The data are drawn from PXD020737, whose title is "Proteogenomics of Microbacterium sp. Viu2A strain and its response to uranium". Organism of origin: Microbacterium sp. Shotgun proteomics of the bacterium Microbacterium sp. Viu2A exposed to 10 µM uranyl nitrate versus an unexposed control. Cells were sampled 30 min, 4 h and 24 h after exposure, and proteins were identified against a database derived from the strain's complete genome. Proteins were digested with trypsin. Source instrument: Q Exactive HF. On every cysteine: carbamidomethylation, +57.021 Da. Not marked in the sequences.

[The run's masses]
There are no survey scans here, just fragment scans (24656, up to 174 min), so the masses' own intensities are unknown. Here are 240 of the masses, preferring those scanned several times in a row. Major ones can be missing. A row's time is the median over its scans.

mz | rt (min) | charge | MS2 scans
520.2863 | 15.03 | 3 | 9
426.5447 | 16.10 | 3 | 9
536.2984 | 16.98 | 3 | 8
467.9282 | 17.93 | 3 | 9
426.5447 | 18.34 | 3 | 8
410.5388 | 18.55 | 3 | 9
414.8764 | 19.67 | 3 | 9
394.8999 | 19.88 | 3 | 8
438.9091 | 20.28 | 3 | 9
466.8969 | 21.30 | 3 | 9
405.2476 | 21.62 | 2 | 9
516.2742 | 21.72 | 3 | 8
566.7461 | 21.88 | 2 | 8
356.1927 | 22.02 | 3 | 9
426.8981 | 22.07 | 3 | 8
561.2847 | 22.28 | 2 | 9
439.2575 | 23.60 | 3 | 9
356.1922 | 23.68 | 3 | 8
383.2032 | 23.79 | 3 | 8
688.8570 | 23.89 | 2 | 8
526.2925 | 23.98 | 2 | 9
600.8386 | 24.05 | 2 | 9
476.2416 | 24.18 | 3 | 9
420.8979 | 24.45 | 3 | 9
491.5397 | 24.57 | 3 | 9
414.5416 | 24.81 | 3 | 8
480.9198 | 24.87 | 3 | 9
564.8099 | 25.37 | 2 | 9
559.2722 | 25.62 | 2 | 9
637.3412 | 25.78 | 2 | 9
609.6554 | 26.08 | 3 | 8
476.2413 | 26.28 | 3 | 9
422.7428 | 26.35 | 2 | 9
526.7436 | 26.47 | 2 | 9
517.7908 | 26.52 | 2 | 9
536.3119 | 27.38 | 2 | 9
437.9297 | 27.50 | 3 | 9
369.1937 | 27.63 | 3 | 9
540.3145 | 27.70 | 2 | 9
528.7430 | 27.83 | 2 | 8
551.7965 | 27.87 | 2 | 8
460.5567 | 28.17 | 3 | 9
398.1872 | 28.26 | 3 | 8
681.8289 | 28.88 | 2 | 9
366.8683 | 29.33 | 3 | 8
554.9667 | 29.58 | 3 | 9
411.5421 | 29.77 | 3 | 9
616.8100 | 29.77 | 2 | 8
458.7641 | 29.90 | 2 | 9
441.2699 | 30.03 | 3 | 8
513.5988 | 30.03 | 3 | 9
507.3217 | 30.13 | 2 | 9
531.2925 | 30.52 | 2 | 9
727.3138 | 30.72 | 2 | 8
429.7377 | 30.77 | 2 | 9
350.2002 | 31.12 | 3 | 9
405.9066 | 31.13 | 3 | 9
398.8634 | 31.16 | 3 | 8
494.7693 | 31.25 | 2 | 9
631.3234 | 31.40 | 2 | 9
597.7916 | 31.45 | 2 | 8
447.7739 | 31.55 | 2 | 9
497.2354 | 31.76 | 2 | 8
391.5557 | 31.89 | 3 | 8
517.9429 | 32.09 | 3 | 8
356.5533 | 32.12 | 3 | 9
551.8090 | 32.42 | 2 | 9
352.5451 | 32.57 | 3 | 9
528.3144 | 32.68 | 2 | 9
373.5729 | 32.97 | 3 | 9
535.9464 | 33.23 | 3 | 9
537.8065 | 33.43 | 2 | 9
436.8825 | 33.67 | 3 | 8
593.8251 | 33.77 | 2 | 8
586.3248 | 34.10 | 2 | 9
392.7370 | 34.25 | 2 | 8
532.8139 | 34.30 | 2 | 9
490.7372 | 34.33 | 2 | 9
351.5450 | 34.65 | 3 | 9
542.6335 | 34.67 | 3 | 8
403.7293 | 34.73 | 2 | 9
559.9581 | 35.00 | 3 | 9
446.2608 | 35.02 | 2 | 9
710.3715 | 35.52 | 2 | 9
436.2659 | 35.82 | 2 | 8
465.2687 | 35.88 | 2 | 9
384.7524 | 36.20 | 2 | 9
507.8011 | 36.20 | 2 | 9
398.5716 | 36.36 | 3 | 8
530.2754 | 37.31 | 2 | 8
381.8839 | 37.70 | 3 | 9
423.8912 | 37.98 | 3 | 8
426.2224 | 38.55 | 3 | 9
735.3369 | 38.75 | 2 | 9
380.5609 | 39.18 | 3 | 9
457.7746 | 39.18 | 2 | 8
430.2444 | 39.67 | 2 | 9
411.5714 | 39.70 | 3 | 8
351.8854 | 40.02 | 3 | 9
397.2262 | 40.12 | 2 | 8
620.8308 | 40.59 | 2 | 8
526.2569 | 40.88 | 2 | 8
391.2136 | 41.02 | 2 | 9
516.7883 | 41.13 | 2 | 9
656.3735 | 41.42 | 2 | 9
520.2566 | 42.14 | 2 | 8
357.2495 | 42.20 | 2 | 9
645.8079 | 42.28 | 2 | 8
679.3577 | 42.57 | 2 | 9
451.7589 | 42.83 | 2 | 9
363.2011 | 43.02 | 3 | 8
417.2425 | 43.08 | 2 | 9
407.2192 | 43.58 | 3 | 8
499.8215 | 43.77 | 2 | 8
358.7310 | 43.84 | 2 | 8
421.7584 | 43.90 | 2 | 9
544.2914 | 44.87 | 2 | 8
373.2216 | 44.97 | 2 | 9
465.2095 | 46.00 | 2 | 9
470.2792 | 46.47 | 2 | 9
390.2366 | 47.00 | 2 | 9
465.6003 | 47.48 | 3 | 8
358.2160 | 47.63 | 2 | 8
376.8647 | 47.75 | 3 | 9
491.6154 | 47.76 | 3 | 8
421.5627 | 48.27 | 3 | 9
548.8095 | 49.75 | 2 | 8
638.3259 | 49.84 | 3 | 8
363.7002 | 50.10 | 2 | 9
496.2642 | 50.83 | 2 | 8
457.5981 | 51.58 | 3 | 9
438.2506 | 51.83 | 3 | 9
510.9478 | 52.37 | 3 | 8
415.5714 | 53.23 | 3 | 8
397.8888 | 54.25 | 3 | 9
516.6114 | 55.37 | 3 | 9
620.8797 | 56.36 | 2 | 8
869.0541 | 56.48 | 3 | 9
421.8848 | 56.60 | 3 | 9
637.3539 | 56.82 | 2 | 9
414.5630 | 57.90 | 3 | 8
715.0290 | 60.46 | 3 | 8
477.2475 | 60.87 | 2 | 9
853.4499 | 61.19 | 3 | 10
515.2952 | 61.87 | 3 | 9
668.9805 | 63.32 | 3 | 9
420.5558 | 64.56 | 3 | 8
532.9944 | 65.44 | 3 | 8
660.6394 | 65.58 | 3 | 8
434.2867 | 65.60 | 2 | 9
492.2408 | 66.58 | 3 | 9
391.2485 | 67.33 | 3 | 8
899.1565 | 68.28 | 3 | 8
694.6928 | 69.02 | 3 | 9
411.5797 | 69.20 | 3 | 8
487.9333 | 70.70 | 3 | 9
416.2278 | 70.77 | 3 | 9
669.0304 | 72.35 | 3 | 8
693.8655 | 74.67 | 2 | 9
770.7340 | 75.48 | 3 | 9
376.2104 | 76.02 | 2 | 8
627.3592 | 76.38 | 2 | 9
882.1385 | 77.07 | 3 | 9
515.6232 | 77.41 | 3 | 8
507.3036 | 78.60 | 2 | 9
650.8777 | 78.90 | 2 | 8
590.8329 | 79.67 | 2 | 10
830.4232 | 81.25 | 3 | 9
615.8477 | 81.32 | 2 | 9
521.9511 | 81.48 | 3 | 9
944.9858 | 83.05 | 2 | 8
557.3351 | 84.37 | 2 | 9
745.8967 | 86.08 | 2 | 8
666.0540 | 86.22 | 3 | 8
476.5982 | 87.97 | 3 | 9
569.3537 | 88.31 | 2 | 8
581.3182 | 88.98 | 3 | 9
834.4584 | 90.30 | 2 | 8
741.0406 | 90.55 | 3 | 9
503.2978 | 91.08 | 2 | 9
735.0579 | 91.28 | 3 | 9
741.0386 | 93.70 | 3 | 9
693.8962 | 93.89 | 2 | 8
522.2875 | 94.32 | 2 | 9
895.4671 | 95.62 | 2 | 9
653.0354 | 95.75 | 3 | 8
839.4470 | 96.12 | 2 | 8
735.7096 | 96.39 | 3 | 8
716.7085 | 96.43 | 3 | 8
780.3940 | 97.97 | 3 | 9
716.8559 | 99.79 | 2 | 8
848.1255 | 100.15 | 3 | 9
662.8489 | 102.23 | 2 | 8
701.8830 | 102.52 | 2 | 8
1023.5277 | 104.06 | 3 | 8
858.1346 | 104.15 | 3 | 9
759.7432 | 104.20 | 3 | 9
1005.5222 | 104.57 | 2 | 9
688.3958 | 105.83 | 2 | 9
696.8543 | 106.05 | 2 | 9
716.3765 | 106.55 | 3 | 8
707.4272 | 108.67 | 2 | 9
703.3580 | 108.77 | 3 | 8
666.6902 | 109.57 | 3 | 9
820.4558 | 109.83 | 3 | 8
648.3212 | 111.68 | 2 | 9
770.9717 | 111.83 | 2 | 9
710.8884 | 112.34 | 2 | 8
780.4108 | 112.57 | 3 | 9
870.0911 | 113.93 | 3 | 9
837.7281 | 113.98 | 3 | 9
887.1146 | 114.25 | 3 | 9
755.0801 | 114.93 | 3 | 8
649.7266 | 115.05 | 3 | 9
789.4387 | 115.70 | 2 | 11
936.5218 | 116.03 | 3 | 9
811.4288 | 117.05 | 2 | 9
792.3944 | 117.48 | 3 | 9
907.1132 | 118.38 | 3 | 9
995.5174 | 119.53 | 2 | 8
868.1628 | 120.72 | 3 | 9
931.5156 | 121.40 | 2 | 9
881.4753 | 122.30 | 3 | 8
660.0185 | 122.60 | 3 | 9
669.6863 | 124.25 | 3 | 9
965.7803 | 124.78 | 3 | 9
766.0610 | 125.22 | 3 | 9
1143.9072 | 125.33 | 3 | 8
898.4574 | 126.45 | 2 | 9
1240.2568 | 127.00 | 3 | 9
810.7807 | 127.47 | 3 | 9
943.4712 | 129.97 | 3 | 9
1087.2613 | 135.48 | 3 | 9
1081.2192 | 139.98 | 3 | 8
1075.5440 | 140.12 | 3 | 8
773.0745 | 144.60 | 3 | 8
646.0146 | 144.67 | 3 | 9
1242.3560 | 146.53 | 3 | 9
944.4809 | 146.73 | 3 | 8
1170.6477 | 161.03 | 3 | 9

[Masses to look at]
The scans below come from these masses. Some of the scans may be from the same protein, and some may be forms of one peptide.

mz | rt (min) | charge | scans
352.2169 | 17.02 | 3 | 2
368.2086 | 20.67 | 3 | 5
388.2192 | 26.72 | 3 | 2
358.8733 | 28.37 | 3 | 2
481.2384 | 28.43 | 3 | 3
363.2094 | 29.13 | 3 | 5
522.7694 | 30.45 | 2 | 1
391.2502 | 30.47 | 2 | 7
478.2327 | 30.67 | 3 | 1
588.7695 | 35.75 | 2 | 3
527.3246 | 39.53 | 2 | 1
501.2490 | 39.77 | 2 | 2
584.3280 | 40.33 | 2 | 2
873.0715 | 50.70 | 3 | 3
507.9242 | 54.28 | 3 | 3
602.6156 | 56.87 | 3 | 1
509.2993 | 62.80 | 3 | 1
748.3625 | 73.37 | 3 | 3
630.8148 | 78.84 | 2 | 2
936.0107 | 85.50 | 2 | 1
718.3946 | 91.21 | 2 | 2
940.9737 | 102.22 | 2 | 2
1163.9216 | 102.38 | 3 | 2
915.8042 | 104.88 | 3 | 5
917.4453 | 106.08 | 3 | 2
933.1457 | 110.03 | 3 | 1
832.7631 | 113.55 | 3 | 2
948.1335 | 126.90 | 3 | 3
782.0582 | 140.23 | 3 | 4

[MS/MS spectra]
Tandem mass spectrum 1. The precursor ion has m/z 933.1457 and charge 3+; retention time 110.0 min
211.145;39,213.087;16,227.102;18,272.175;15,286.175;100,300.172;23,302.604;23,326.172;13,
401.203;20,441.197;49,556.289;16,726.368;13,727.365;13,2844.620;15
Assignment: IWQQIFDNNLGASGVKATQPEVDPIG
Match probability: 0.60
Lower-ranked matches: none found
From: ABC transporter substrate-binding protein (F6W70_15615, A0A4Y4B383, Microbacterium maritypicum), if the peptide is right
Peak identities:
286.175 y3
401.203 y4
726.368 y7
300.172 b2
556.289 b4
272.175 a2
211.145 int PI
213.087 int DP
227.102 int PE
326.172 int PEV
441.197 int PEVD

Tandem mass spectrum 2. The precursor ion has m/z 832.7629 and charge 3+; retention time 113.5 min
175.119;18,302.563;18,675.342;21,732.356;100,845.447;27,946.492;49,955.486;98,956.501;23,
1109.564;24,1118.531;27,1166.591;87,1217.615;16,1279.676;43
Assignment: NVKAENALDYVLGYTIGNDVTAR
Match probability: 0.90
Lower-ranked matches: none found
From: Fumarylacetoacetate hydrolase family protein (NMQ05_10020, A0ACD4B1T4, Microbacterium maritypicum)
Peak identities:
175.119 y1
675.342 y6
732.356 y7
845.447 y8
946.492 y9
1109.564 y10
1166.591 y11
1279.676 y12
955.486 b9
1118.531 b10
1217.615 b11

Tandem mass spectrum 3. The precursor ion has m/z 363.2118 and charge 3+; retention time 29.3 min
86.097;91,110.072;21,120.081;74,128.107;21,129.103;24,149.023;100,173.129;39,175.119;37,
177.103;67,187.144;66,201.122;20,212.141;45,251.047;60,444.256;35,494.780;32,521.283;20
Assignment: VTLSVEGARR
Match probability: 0.90
Lower-ranked matches: none found
From: Metal-dependent hydrolase (F6W70_06660, A0AAD3X4S2, Microbacterium maritypicum)
Peak identities:
175.119 y1
444.256 y8 2+
494.780 y9 2+
201.122 b2
173.129 a2
86.097 immonium L/I

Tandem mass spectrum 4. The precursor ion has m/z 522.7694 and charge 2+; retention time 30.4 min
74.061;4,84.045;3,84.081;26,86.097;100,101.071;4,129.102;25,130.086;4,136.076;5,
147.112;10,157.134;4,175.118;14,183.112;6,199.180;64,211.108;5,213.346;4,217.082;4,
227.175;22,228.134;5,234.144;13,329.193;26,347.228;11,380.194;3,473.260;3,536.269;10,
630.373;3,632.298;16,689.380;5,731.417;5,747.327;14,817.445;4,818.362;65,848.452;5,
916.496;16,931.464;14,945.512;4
Assignment: LLADTSDGPR
Match probability: 0.99
Lower-ranked matches: none found
From: 3-dehydroquinate synthase (aroB, A0AAD3ZZV6, Microbacterium maritypicum)
Peak identities:
175.118 y1
329.193 y3
632.298 y6
747.327 y7
818.362 y8
227.175 b2
199.180 a2
217.082 int DT
74.061 immonium T
86.097 immonium L/I

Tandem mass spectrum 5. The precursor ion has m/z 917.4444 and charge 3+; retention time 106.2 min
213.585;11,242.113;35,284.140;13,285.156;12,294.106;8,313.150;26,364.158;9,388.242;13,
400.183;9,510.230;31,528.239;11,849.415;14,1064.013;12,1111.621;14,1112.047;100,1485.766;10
Assignment: SGPASQPWLEPDVCDVIGELPDRGR
Match probability: 0.90
Lower-ranked matches: none found
From: Coproporphyrin III ferrochelatase (hemH, A0A4Y4B7T8, Microbacterium maritypicum)
Peak identities:
388.242 y3
1111.621 y10
849.415 y15 2+
1112.047 y19 2+
242.113 b3
313.150 b4
400.183 b5
528.239 b6
510.230 b6-H2O
285.156 a4
284.140 int PW

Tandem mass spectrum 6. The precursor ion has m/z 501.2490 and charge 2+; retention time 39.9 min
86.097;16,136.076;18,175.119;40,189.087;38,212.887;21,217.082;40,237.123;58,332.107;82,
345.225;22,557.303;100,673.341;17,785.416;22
Assignment: SEDLPDAVR
Match probability: 0.99
Lower-ranked matches: none found
From: Pyruvate dehydrogenase [ubiquinone] (poxB, A0A4Y4B5I4, Microbacterium maritypicum)
Peak identities:
175.119 y1
345.225 y3
557.303 y5
785.416 y7
217.082 b2
332.107 b3
189.087 a2
86.097 immonium L/I

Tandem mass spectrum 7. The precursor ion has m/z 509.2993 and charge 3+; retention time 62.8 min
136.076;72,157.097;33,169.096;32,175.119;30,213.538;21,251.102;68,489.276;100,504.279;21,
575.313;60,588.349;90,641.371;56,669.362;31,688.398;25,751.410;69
Assignment: SPIKVHLYVGSIGR
Match probability: 0.90
Lower-ranked matches: none found
From: Hemagglutinin (PWF71_10790, A0AAJ5SJY6, Microbacterium maritypicum)
Peak identities:
175.119 y1
489.276 y5
588.349 y6
751.410 y7
157.097 a2
136.076 immonium Y

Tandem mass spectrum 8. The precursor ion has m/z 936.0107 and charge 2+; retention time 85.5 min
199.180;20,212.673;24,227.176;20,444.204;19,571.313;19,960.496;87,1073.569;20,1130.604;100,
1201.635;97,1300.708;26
Assignment: ILTNEVAGLGSAGDVVEVK
Match probability: 0.90
Lower-ranked matches: none found
From: 50S ribosomal protein L9 (rplI, A0ACD4B6M7, Microbacterium maritypicum)
Peak identities:
960.496 y10
1073.569 y11
1130.604 y12
1201.635 y13
1300.708 y14
227.176 b2
571.313 b5
199.180 a2

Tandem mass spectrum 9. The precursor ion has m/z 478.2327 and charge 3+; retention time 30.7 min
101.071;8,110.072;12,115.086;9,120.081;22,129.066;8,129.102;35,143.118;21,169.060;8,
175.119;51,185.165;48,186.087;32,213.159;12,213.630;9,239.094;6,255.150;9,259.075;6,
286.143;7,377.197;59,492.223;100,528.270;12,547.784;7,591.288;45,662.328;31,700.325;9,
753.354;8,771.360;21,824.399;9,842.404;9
Assignment: GAKEAADGAAVDAMR
Match probability: 0.99
Lower-ranked matches: none found
From: Class II fructose-bisphosphatase (glpX, A0ACD4B3B9, Microbacterium maritypicum)
Peak identities:
175.119 y1
377.197 y3
492.223 y4
591.288 y5
662.328 y6
129.066 b2
528.270 b6
700.325 b8
771.360 b9
842.404 b10
120.081 b3-H2O 2+
753.354 b9-H2O
824.399 b10-H2O
101.071 a2

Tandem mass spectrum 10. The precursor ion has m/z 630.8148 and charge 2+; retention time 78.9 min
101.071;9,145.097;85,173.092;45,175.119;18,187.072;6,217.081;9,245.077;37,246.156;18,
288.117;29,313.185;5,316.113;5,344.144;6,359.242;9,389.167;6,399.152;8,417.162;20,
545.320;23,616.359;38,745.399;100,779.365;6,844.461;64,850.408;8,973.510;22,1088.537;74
Assignment: TADEVEAWIAR
Match probability: 0.99
Lower-ranked matches: none found
From: Xaa-Pro aminopeptidase (F6W70_05575, A0AAD3ZZT5, Microbacterium maritypicum)
Peak identities:
175.119 y1
246.156 y2
359.242 y3
545.320 y4
616.359 y5
745.399 y6
844.461 y7
973.510 y8
1088.537 y9
173.092 b2
288.117 b3
417.162 b4
399.152 b4-H2O
145.097 a2
389.167 a4
187.072 int AD
217.081 int DE-CO
245.077 int DE
316.113 int ADE
344.144 int DEV

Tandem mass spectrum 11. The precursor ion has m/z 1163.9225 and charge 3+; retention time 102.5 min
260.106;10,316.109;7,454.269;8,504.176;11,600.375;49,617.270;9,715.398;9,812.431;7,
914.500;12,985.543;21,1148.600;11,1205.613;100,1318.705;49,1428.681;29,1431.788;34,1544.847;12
Assignment: CVEDLKNGQVDAVTTDEAILIGYAAQDPDKLK
Match probability: 0.90
Lower-ranked matches: none found
From: ABC transporter substrate-binding protein (F6W70_15615, A0A4Y4B383, Microbacterium maritypicum)
Peak identities:
600.375 y5
715.398 y6
914.500 y8
985.543 y9
1148.600 y10
1205.613 y11
1318.705 y12
1431.788 y13
1544.847 y14
260.106 b2
504.176 b4
617.270 b5
1428.681 b13
454.269 int PDKL

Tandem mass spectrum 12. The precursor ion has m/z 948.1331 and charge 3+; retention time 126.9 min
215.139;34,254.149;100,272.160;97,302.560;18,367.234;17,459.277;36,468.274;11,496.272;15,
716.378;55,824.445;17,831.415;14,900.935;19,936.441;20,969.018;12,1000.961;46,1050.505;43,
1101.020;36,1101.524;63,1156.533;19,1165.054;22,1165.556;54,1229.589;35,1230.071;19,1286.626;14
Assignment: GLTLEQTVEAVQQGIEEGEDAADRAGR
Match probability: 0.90
Lower-ranked matches: none found
From: adenosine deaminase (add1, A0A4Y4B7Y2, Microbacterium maritypicum)
Peak identities:
459.277 y4
716.378 y7
831.415 y8
900.935 y17 2+
936.441 y18 2+
1000.961 y19 2+
1050.505 y20 2+
1101.020 y21 2+
1165.054 y22 2+
1229.589 y23 2+
272.160 b3
1156.533 y22-NH3 2+
254.149 b3-H2O
367.234 b4-H2O
496.272 b5-H2O
824.445 b8-H2O
215.139 int LT
1101.524 y21 2+ M+1
1165.556 y22 2+ M+1

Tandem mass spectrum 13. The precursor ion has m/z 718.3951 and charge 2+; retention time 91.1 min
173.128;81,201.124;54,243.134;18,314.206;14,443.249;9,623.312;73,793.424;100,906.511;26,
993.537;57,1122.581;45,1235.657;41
Assignment: TVLESLGLPTSYR
Match probability: 0.99
Lower-ranked matches: none found
From: 3-dehydroquinate synthase (aroB, A0AAD3ZZV6, Microbacterium maritypicum)
Peak identities:
623.312 y5
793.424 y7
906.511 y8
993.537 y9
1122.581 y10
1235.657 y11
201.124 b2
314.206 b3
443.249 b4
173.128 a2
243.134 int LE

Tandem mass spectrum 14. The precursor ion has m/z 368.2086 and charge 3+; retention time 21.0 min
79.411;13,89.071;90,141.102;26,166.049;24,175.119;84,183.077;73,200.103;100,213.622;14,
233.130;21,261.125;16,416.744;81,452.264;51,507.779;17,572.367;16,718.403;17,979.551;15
Assignment: AQAPYAAVRR
Match probability: 0.90
Lower-ranked matches: none found
From: Xaa-Pro aminopeptidase (F6W70_05575, A0AAD3ZZT5, Microbacterium maritypicum)
Peak identities:
175.119 y1
572.367 y5
416.744 y7 2+
452.264 y8 2+
200.103 b2
718.403 y6-NH3
507.779 y9-NH3 2+
183.077 b2-NH3
233.130 int PY-CO
261.125 int PY

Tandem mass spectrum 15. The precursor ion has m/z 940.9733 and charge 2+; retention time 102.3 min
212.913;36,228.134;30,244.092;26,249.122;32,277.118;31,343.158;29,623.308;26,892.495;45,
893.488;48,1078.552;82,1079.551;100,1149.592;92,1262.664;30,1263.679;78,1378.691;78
Assignment: EFVQDLAADGVIYGEVR
Match probability: 0.90
Lower-ranked matches: none found
From: adenosine deaminase (add1, A0A4Y4B7Y2, Microbacterium maritypicum)
Peak identities:
623.308 y5
892.495 y8
1078.552 y10
1149.592 y11
1262.664 y12
277.118 b2
249.122 a2
228.134 int VQ
244.092 int QD
343.158 int VQD
1079.551 y10 M+1

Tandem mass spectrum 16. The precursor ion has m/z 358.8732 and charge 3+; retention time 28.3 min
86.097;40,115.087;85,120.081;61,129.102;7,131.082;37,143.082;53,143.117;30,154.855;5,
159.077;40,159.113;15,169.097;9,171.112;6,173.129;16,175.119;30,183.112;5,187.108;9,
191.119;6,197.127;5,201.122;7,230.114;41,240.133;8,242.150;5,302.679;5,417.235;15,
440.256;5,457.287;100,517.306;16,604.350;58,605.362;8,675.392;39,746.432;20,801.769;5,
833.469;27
Assignment: AAVSAAFPGKR
Match probability: 0.99
Lower-ranked matches: none found
From: Xaa-Pro aminopeptidase (F6W70_05575, A0AAD3ZZT5, Microbacterium maritypicum)
Peak identities:
175.119 y1
457.287 y4
604.350 y5
302.679 y5 2+
675.392 y6
746.432 y7
833.469 y8
417.235 y8 2+
143.082 b2
242.150 b3
440.256 y4-NH3
115.087 a2
131.082 int SA-CO
143.117 int AV-CO
159.077 int SA
159.113 int VS-CO
169.097 int VS-H2O
171.112 int AV
187.108 int VS
230.114 int SAA
120.081 immonium F

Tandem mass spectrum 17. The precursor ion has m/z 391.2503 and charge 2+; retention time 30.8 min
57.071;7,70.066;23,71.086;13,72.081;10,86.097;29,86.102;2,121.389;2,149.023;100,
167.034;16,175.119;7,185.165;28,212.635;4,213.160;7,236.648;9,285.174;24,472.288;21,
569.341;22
Assignment: VIPPTVR
Match probability: 0.95
Lower-ranked matches: none found
From: UPF0182 protein F6W70_05645 (F6W70_05645, A0AAD3ZZE3, Microbacterium maritypicum)
Peak identities:
175.119 y1
472.288 y4
236.648 y4 2+
569.341 y5
285.174 y5 2+
213.160 b2
185.165 a2
70.066 immonium P
72.081 immonium V
86.097 immonium L/I

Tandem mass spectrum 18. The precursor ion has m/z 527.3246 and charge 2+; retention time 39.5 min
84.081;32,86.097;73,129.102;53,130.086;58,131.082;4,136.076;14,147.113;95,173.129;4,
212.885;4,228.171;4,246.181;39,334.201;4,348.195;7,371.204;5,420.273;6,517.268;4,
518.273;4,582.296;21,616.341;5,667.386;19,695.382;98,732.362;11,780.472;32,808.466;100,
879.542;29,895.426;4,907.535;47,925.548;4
Assignment: VDRPNLLVK
Match probability: 0.99
Lower-ranked matches: none found
From: Transaldolase (tal, A0ACD4BAX5, Microbacterium maritypicum)
Peak identities:
147.113 y1
246.181 y2
420.273 y7 2+
371.204 b3
582.296 b5
695.382 b6
348.195 b6 2+
808.466 b7
907.535 b8
129.102 y1-H2O
130.086 y1-NH3
228.171 y2-H2O
667.386 a6
780.472 a7
879.542 a8
84.081 immonium K-NH3
86.097 immonium L/I

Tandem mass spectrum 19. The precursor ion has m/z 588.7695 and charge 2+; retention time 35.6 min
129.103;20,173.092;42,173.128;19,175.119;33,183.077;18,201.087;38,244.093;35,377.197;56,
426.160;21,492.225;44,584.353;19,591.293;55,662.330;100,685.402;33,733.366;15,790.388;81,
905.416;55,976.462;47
Against scan 9, this peptide measures about 256.15 Da lighter. The peaks in common include that scan's y1, y3, y4, y5 and y6.
Assignment: EAADGAAVDAMR
Match probability: 0.99
Lower-ranked matches: none found
From: Class II fructose-bisphosphatase (glpX, A0ACD4B3B9, Microbacterium maritypicum)
Peak identities:
175.119 y1
377.197 y3
492.225 y4
591.293 y5
662.330 y6
733.366 y7
790.388 y8
905.416 y9
976.462 y10
201.087 b2
183.077 b2-H2O
426.160 b5-H2O
173.092 a2
244.093 int ADG

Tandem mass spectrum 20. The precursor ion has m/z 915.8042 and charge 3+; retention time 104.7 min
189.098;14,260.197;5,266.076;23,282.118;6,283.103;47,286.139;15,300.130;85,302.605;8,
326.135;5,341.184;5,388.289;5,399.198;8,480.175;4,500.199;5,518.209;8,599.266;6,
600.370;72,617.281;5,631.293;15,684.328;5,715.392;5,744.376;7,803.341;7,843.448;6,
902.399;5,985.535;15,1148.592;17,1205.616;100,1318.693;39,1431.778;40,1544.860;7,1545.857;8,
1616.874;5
Compared with scan 11, this peptide measures about 744.35 Da lighter. Recurring here: scan 11's y5, y6, y9, y10, y11, y12, y13 and y14. Shifted by that mass: that scan's b13 to 684.328 (b7 here).
Assignment: NGQVDAVTTDEAILIGYAAQDPDKLK
Match probability: 0.99
Lower-ranked matches: none found
From: ABC transporter substrate-binding protein (F6W70_15615, A0A4Y4B383, Microbacterium maritypicum)
Peak identities:
260.197 y2
388.289 y3
600.370 y5
715.392 y6
843.448 y7
985.535 y9
1148.592 y10
1205.616 y11
1318.693 y12
1431.778 y13
1544.860 y14
300.130 b3
399.198 b4
684.328 b7
282.118 b3-H2O
283.103 b3-NH3
286.139 int VDA
341.184 int PDK
1545.857 y14 M+1

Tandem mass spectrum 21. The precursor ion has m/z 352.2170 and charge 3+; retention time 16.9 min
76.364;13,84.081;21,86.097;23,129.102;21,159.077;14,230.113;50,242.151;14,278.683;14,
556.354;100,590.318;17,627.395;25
Assignment: VSAAVAPGVRK
Match probability: 0.60
Lower-ranked matches: none found
From: 3-dehydroquinate synthase (aroB, A0AAD3ZZV6, Microbacterium maritypicum), if the peptide is right
Peak identities:
556.354 y5
278.683 y5 2+
627.395 y6
129.102 y1-H2O
159.077 int SA
230.113 int SAA
242.151 int AAV
84.081 immonium K-NH3

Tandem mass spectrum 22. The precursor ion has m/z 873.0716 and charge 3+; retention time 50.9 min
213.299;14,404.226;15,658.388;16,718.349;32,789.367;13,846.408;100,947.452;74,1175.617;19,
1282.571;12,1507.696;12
Assignment: ITSVTRPADAYCDGYTGAANESAAR
Match probability: 0.90
Lower-ranked matches: none found
From: a variant or close relative of Hemagglutinin (PWF71_10790, A0AAJ5SJY6, Microbacterium maritypicum)
Peak identities:
404.226 y4
718.349 y7
846.408 y9
947.452 y10
1282.571 y13
658.388 b6
1175.617 b11
1507.696 b14

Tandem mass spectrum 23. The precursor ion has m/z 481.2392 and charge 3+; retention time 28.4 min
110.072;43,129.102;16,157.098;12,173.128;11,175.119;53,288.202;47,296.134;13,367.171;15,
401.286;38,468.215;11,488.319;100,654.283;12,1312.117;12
Assignment: TGHATADDGQSILR
Match probability: 0.99
Lower-ranked matches: none found
From: Response regulator transcription factor (NMQ05_06025, A0ACD4B9Q8, Microbacterium maritypicum)
Peak identities:
175.119 y1
288.202 y2
401.286 y3
488.319 y4
296.134 b3
367.171 b4
468.215 b5
654.283 b7
110.072 immonium H

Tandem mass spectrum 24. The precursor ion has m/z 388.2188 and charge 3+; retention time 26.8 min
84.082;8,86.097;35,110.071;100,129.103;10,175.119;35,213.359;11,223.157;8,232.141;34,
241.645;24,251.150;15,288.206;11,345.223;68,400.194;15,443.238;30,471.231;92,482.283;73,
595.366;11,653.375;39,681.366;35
Assignment: RGEGAPLHIGR
Match probability: 0.99
Lower-ranked matches: none found
From: Uncharacterized protein (F6W70_14360, A0AAD3ZY39, Microbacterium maritypicum)
Peak identities:
175.119 y1
232.141 y2
345.223 y3
482.283 y4
241.645 y4 2+
595.366 y5
400.194 b4
471.231 b5
681.366 b7
443.238 a5
653.375 a7
223.157 int LH-CO
251.150 int LH
86.097 immonium L/I
110.071 immonium H

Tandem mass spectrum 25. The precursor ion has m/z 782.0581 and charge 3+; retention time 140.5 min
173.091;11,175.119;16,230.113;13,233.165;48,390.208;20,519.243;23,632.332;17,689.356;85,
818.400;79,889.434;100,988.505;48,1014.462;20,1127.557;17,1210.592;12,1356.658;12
Assignment: FIDSWHDLLTQVAEGLESQR
Match probability: 0.99
Lower-ranked matches: none found
From: Transaldolase (tal, A0ACD4BAX5, Microbacterium maritypicum)
Peak identities:
175.119 y1
390.208 y3
632.332 y5
689.356 y6
818.400 y7
889.434 y8
988.505 y9
1014.462 b8
1127.557 b9
1356.658 b11
1210.592 b10-H2O
233.165 a2
230.113 int TQ

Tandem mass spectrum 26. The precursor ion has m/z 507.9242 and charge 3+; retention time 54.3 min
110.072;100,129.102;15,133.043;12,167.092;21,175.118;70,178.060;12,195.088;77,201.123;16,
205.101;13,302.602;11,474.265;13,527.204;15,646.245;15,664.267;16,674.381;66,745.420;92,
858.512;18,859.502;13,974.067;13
Assignment: GHTACHLASLALDR
Match probability: 0.99
Lower-ranked matches: none found
From: Metal-dependent hydrolase (F6W70_06660, A0AAD3X4S2, Microbacterium maritypicum)
Peak identities:
175.118 y1
474.265 y4
674.381 y6
745.420 y7
858.512 y8
195.088 b2
527.204 b5
664.267 b6
646.245 b6-H2O
167.092 a2
201.123 int SL
110.072 immonium H
133.043 immonium C(cam)

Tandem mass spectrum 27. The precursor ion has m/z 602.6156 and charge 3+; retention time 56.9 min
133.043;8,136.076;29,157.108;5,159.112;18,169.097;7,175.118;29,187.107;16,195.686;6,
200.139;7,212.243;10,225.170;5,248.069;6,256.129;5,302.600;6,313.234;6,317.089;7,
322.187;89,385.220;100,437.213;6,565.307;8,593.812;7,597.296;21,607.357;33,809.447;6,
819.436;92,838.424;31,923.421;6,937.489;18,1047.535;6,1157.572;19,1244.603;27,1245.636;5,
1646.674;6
Assignment: VSSCQSGYVCIKDFR
Match probability: 0.99
Lower-ranked matches: none found
From: Hemagglutinin (PWF71_10790, A0AAJ5SJY6, Microbacterium maritypicum)
Peak identities:
175.118 y1
322.187 y2
437.213 y3
565.307 y4
838.424 y6
937.489 y7
1157.572 y9
1244.603 y10
187.107 b2
157.108 y1-H2O
169.097 b2-H2O
256.129 b3-H2O
159.112 a2
248.069 int SC
133.043 immonium C(cam)
136.076 immonium Y

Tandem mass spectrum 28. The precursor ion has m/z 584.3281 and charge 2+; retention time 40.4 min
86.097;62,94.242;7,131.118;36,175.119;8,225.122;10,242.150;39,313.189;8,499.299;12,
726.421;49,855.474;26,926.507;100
Assignment: GIAAAAAADPIAR
Match probability: 0.90
Lower-ranked matches: none found
From: ROK family protein (PWF71_17055, A0AAJ5VB29, Microbacterium maritypicum)
Peak identities:
175.119 y1
855.474 y9
926.507 y10
242.150 b3
313.189 b4
86.097 immonium L/I

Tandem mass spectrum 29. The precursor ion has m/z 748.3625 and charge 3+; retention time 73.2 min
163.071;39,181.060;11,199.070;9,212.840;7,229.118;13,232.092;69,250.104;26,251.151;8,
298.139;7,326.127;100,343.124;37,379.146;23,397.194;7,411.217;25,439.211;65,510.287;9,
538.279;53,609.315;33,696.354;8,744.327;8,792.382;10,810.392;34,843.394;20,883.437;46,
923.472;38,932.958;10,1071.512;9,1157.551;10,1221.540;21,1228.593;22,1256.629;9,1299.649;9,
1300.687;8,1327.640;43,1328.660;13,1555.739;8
Assignment: MGHLVASNIVDASRDAGAVESGS
Match probability: 0.99
Lower-ranked matches: none found
From: FAD-dependent oxidoreductase (NMQ05_14310, A0ACD4B479, Microbacterium maritypicum)
Peak identities:
163.071 y2
250.104 y3
379.146 y4
1221.540 y13
326.127 b3
439.211 b4
538.279 b5
609.315 b6
696.354 b7
810.392 b8
923.472 b9
883.437 b18 2+
932.958 b19 2+
232.092 y3-H2O
792.382 b8-H2O
298.139 a3
411.217 a4
510.287 a5
229.118 int VE
251.151 int HL

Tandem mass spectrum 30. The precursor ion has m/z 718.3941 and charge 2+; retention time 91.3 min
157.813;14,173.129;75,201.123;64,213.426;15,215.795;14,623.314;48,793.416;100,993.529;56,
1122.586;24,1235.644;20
The same precursor as scan 13 and at about the same time. Recurring here: scan 13's b2, y5, y7, y9, y10 and y11.
Assignment: TVLESLGLPTSYR
Match probability: 0.90
Lower-ranked matches: none found
From: 3-dehydroquinate synthase (aroB, A0AAD3ZZV6, Microbacterium maritypicum)
Peak identities:
623.314 y5
793.416 y7
993.529 y9
1122.586 y10
1235.644 y11
201.123 b2
173.129 a2

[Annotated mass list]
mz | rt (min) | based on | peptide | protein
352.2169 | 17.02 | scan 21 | VSAAVAPGVRK (uncertain) | aroB, if the peptide is right
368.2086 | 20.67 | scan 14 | AQAPYAAVRR | Xaa-Pro aminopeptidase (A0AAD3ZZT5)
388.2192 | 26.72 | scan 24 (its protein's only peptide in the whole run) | RGEGAPLHIGR | Uncharacterized protein (A0AAD3ZY39) (rests on one peptide)
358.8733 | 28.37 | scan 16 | AAVSAAFPGKR | Xaa-Pro aminopeptidase (A0AAD3ZZT5)
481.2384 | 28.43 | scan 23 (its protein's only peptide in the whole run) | TGHATADDGQSILR | Response regulator transcription factor (A0ACD4B9Q8) (rests on one peptide)
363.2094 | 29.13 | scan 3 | VTLSVEGARR | Metal-dependent hydrolase (A0AAD3X4S2)
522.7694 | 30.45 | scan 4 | LLADTSDGPR | aroB
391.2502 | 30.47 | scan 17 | VIPPTVR | UPF0182 protein F6W70_05645 (A0AAD3ZZE3)
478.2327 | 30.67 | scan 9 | GAKEAADGAAVDAMR | glpX
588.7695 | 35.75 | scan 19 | EAADGAAVDAMR | glpX
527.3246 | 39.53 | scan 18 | VDRPNLLVK | tal
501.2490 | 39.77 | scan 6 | SEDLPDAVR | poxB
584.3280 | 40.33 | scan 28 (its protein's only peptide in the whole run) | GIAAAAAADPIAR | ROK family protein (A0AAJ5VB29) (rests on one peptide)
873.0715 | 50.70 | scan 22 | ITSVTRPADAYCDGYTGAANESAAR | a variant or close relative of Hemagglutinin (A0AAJ5SJY6)
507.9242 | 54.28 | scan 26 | GHTACHLASLALDR | Metal-dependent hydrolase (A0AAD3X4S2)
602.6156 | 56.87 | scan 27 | VSSCQSGYVCIKDFR | Hemagglutinin (A0AAJ5SJY6)
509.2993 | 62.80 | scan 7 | SPIKVHLYVGSIGR | Hemagglutinin (A0AAJ5SJY6)
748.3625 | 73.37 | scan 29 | MGHLVASNIVDASRDAGAVESGS | FAD-dependent oxidoreductase (A0ACD4B479)
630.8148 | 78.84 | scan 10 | TADEVEAWIAR | Xaa-Pro aminopeptidase (A0AAD3ZZT5)
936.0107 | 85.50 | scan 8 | ILTNEVAGLGSAGDVVEVK | rplI
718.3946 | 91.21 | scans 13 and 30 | TVLESLGLPTSYR | aroB
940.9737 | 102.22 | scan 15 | EFVQDLAADGVIYGEVR | add1
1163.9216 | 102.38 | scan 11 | CVEDLKNGQVDAVTTDEAILIGYAAQDPDKLK | ABC transporter substrate-binding protein (A0A4Y4B383)
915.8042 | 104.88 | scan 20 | NGQVDAVTTDEAILIGYAAQDPDKLK | ABC transporter substrate-binding protein (A0A4Y4B383)
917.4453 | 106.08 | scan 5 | SGPASQPWLEPDVCDVIGELPDRGR | hemH
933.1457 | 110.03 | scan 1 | IWQQIFDNNLGASGVKATQPEVDPIG (uncertain) | ABC transporter substrate-binding protein (A0A4Y4B383), if the peptide is right
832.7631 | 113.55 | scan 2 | NVKAENALDYVLGYTIGNDVTAR | Fumarylacetoacetate hydrolase family protein (A0ACD4B1T4)
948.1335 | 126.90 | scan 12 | GLTLEQTVEAVQQGIEEGEDAADRAGR | add1
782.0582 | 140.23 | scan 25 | FIDSWHDLLTQVAEGLESQR | tal

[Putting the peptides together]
- Scans 3 and 26: 2 peptides of Metal-dependent hydrolase (F6W70_06660, A0AAD3X4S2, Microbacterium maritypicum). These scans cover residues 116-125 and 131-144 of its 288 residues.
- Scans 4, 13 and 30: 2 peptides of 3-dehydroquinate synthase (aroB, A0AAD3ZZV6, Microbacterium maritypicum). These scans cover residues 56-65 and 297-309 of its 362 residues. Scan 21 may belong here too.
- Scans 7, 22 and 27: 3 peptides of Hemagglutinin (PWF71_10790, A0AAJ5SJY6, Microbacterium maritypicum) or of its close relatives.
- Scans 9 and 19: 2 peptides of Class II fructose-bisphosphatase (glpX, A0ACD4B3B9, Microbacterium maritypicum). These scans cover residues 39-53 of its 328 residues.
- Scans 10, 14 and 16: 3 peptides of Xaa-Pro aminopeptidase (F6W70_05575, A0AAD3ZZT5, Microbacterium maritypicum). These scans cover residues 53-73 and 460-470 of its 473 residues.
- Scans 11 and 20: 2 peptides of ABC transporter substrate-binding protein (F6W70_15615, A0A4Y4B383, Microbacterium maritypicum). These scans cover residues 213-244 of its 305 residues. Scan 1 may belong here too.
- Scans 12 and 15: 2 peptides of adenosine deaminase (add1, A0A4Y4B7Y2, Microbacterium maritypicum). These scans cover residues 95-111 and 121-147 of its 371 residues.
- Scans 18 and 25: 2 peptides of Transaldolase (tal, A0ACD4BAX5, Microbacterium maritypicum). These scans cover residues 134-142 and 351-370 of its 370 residues.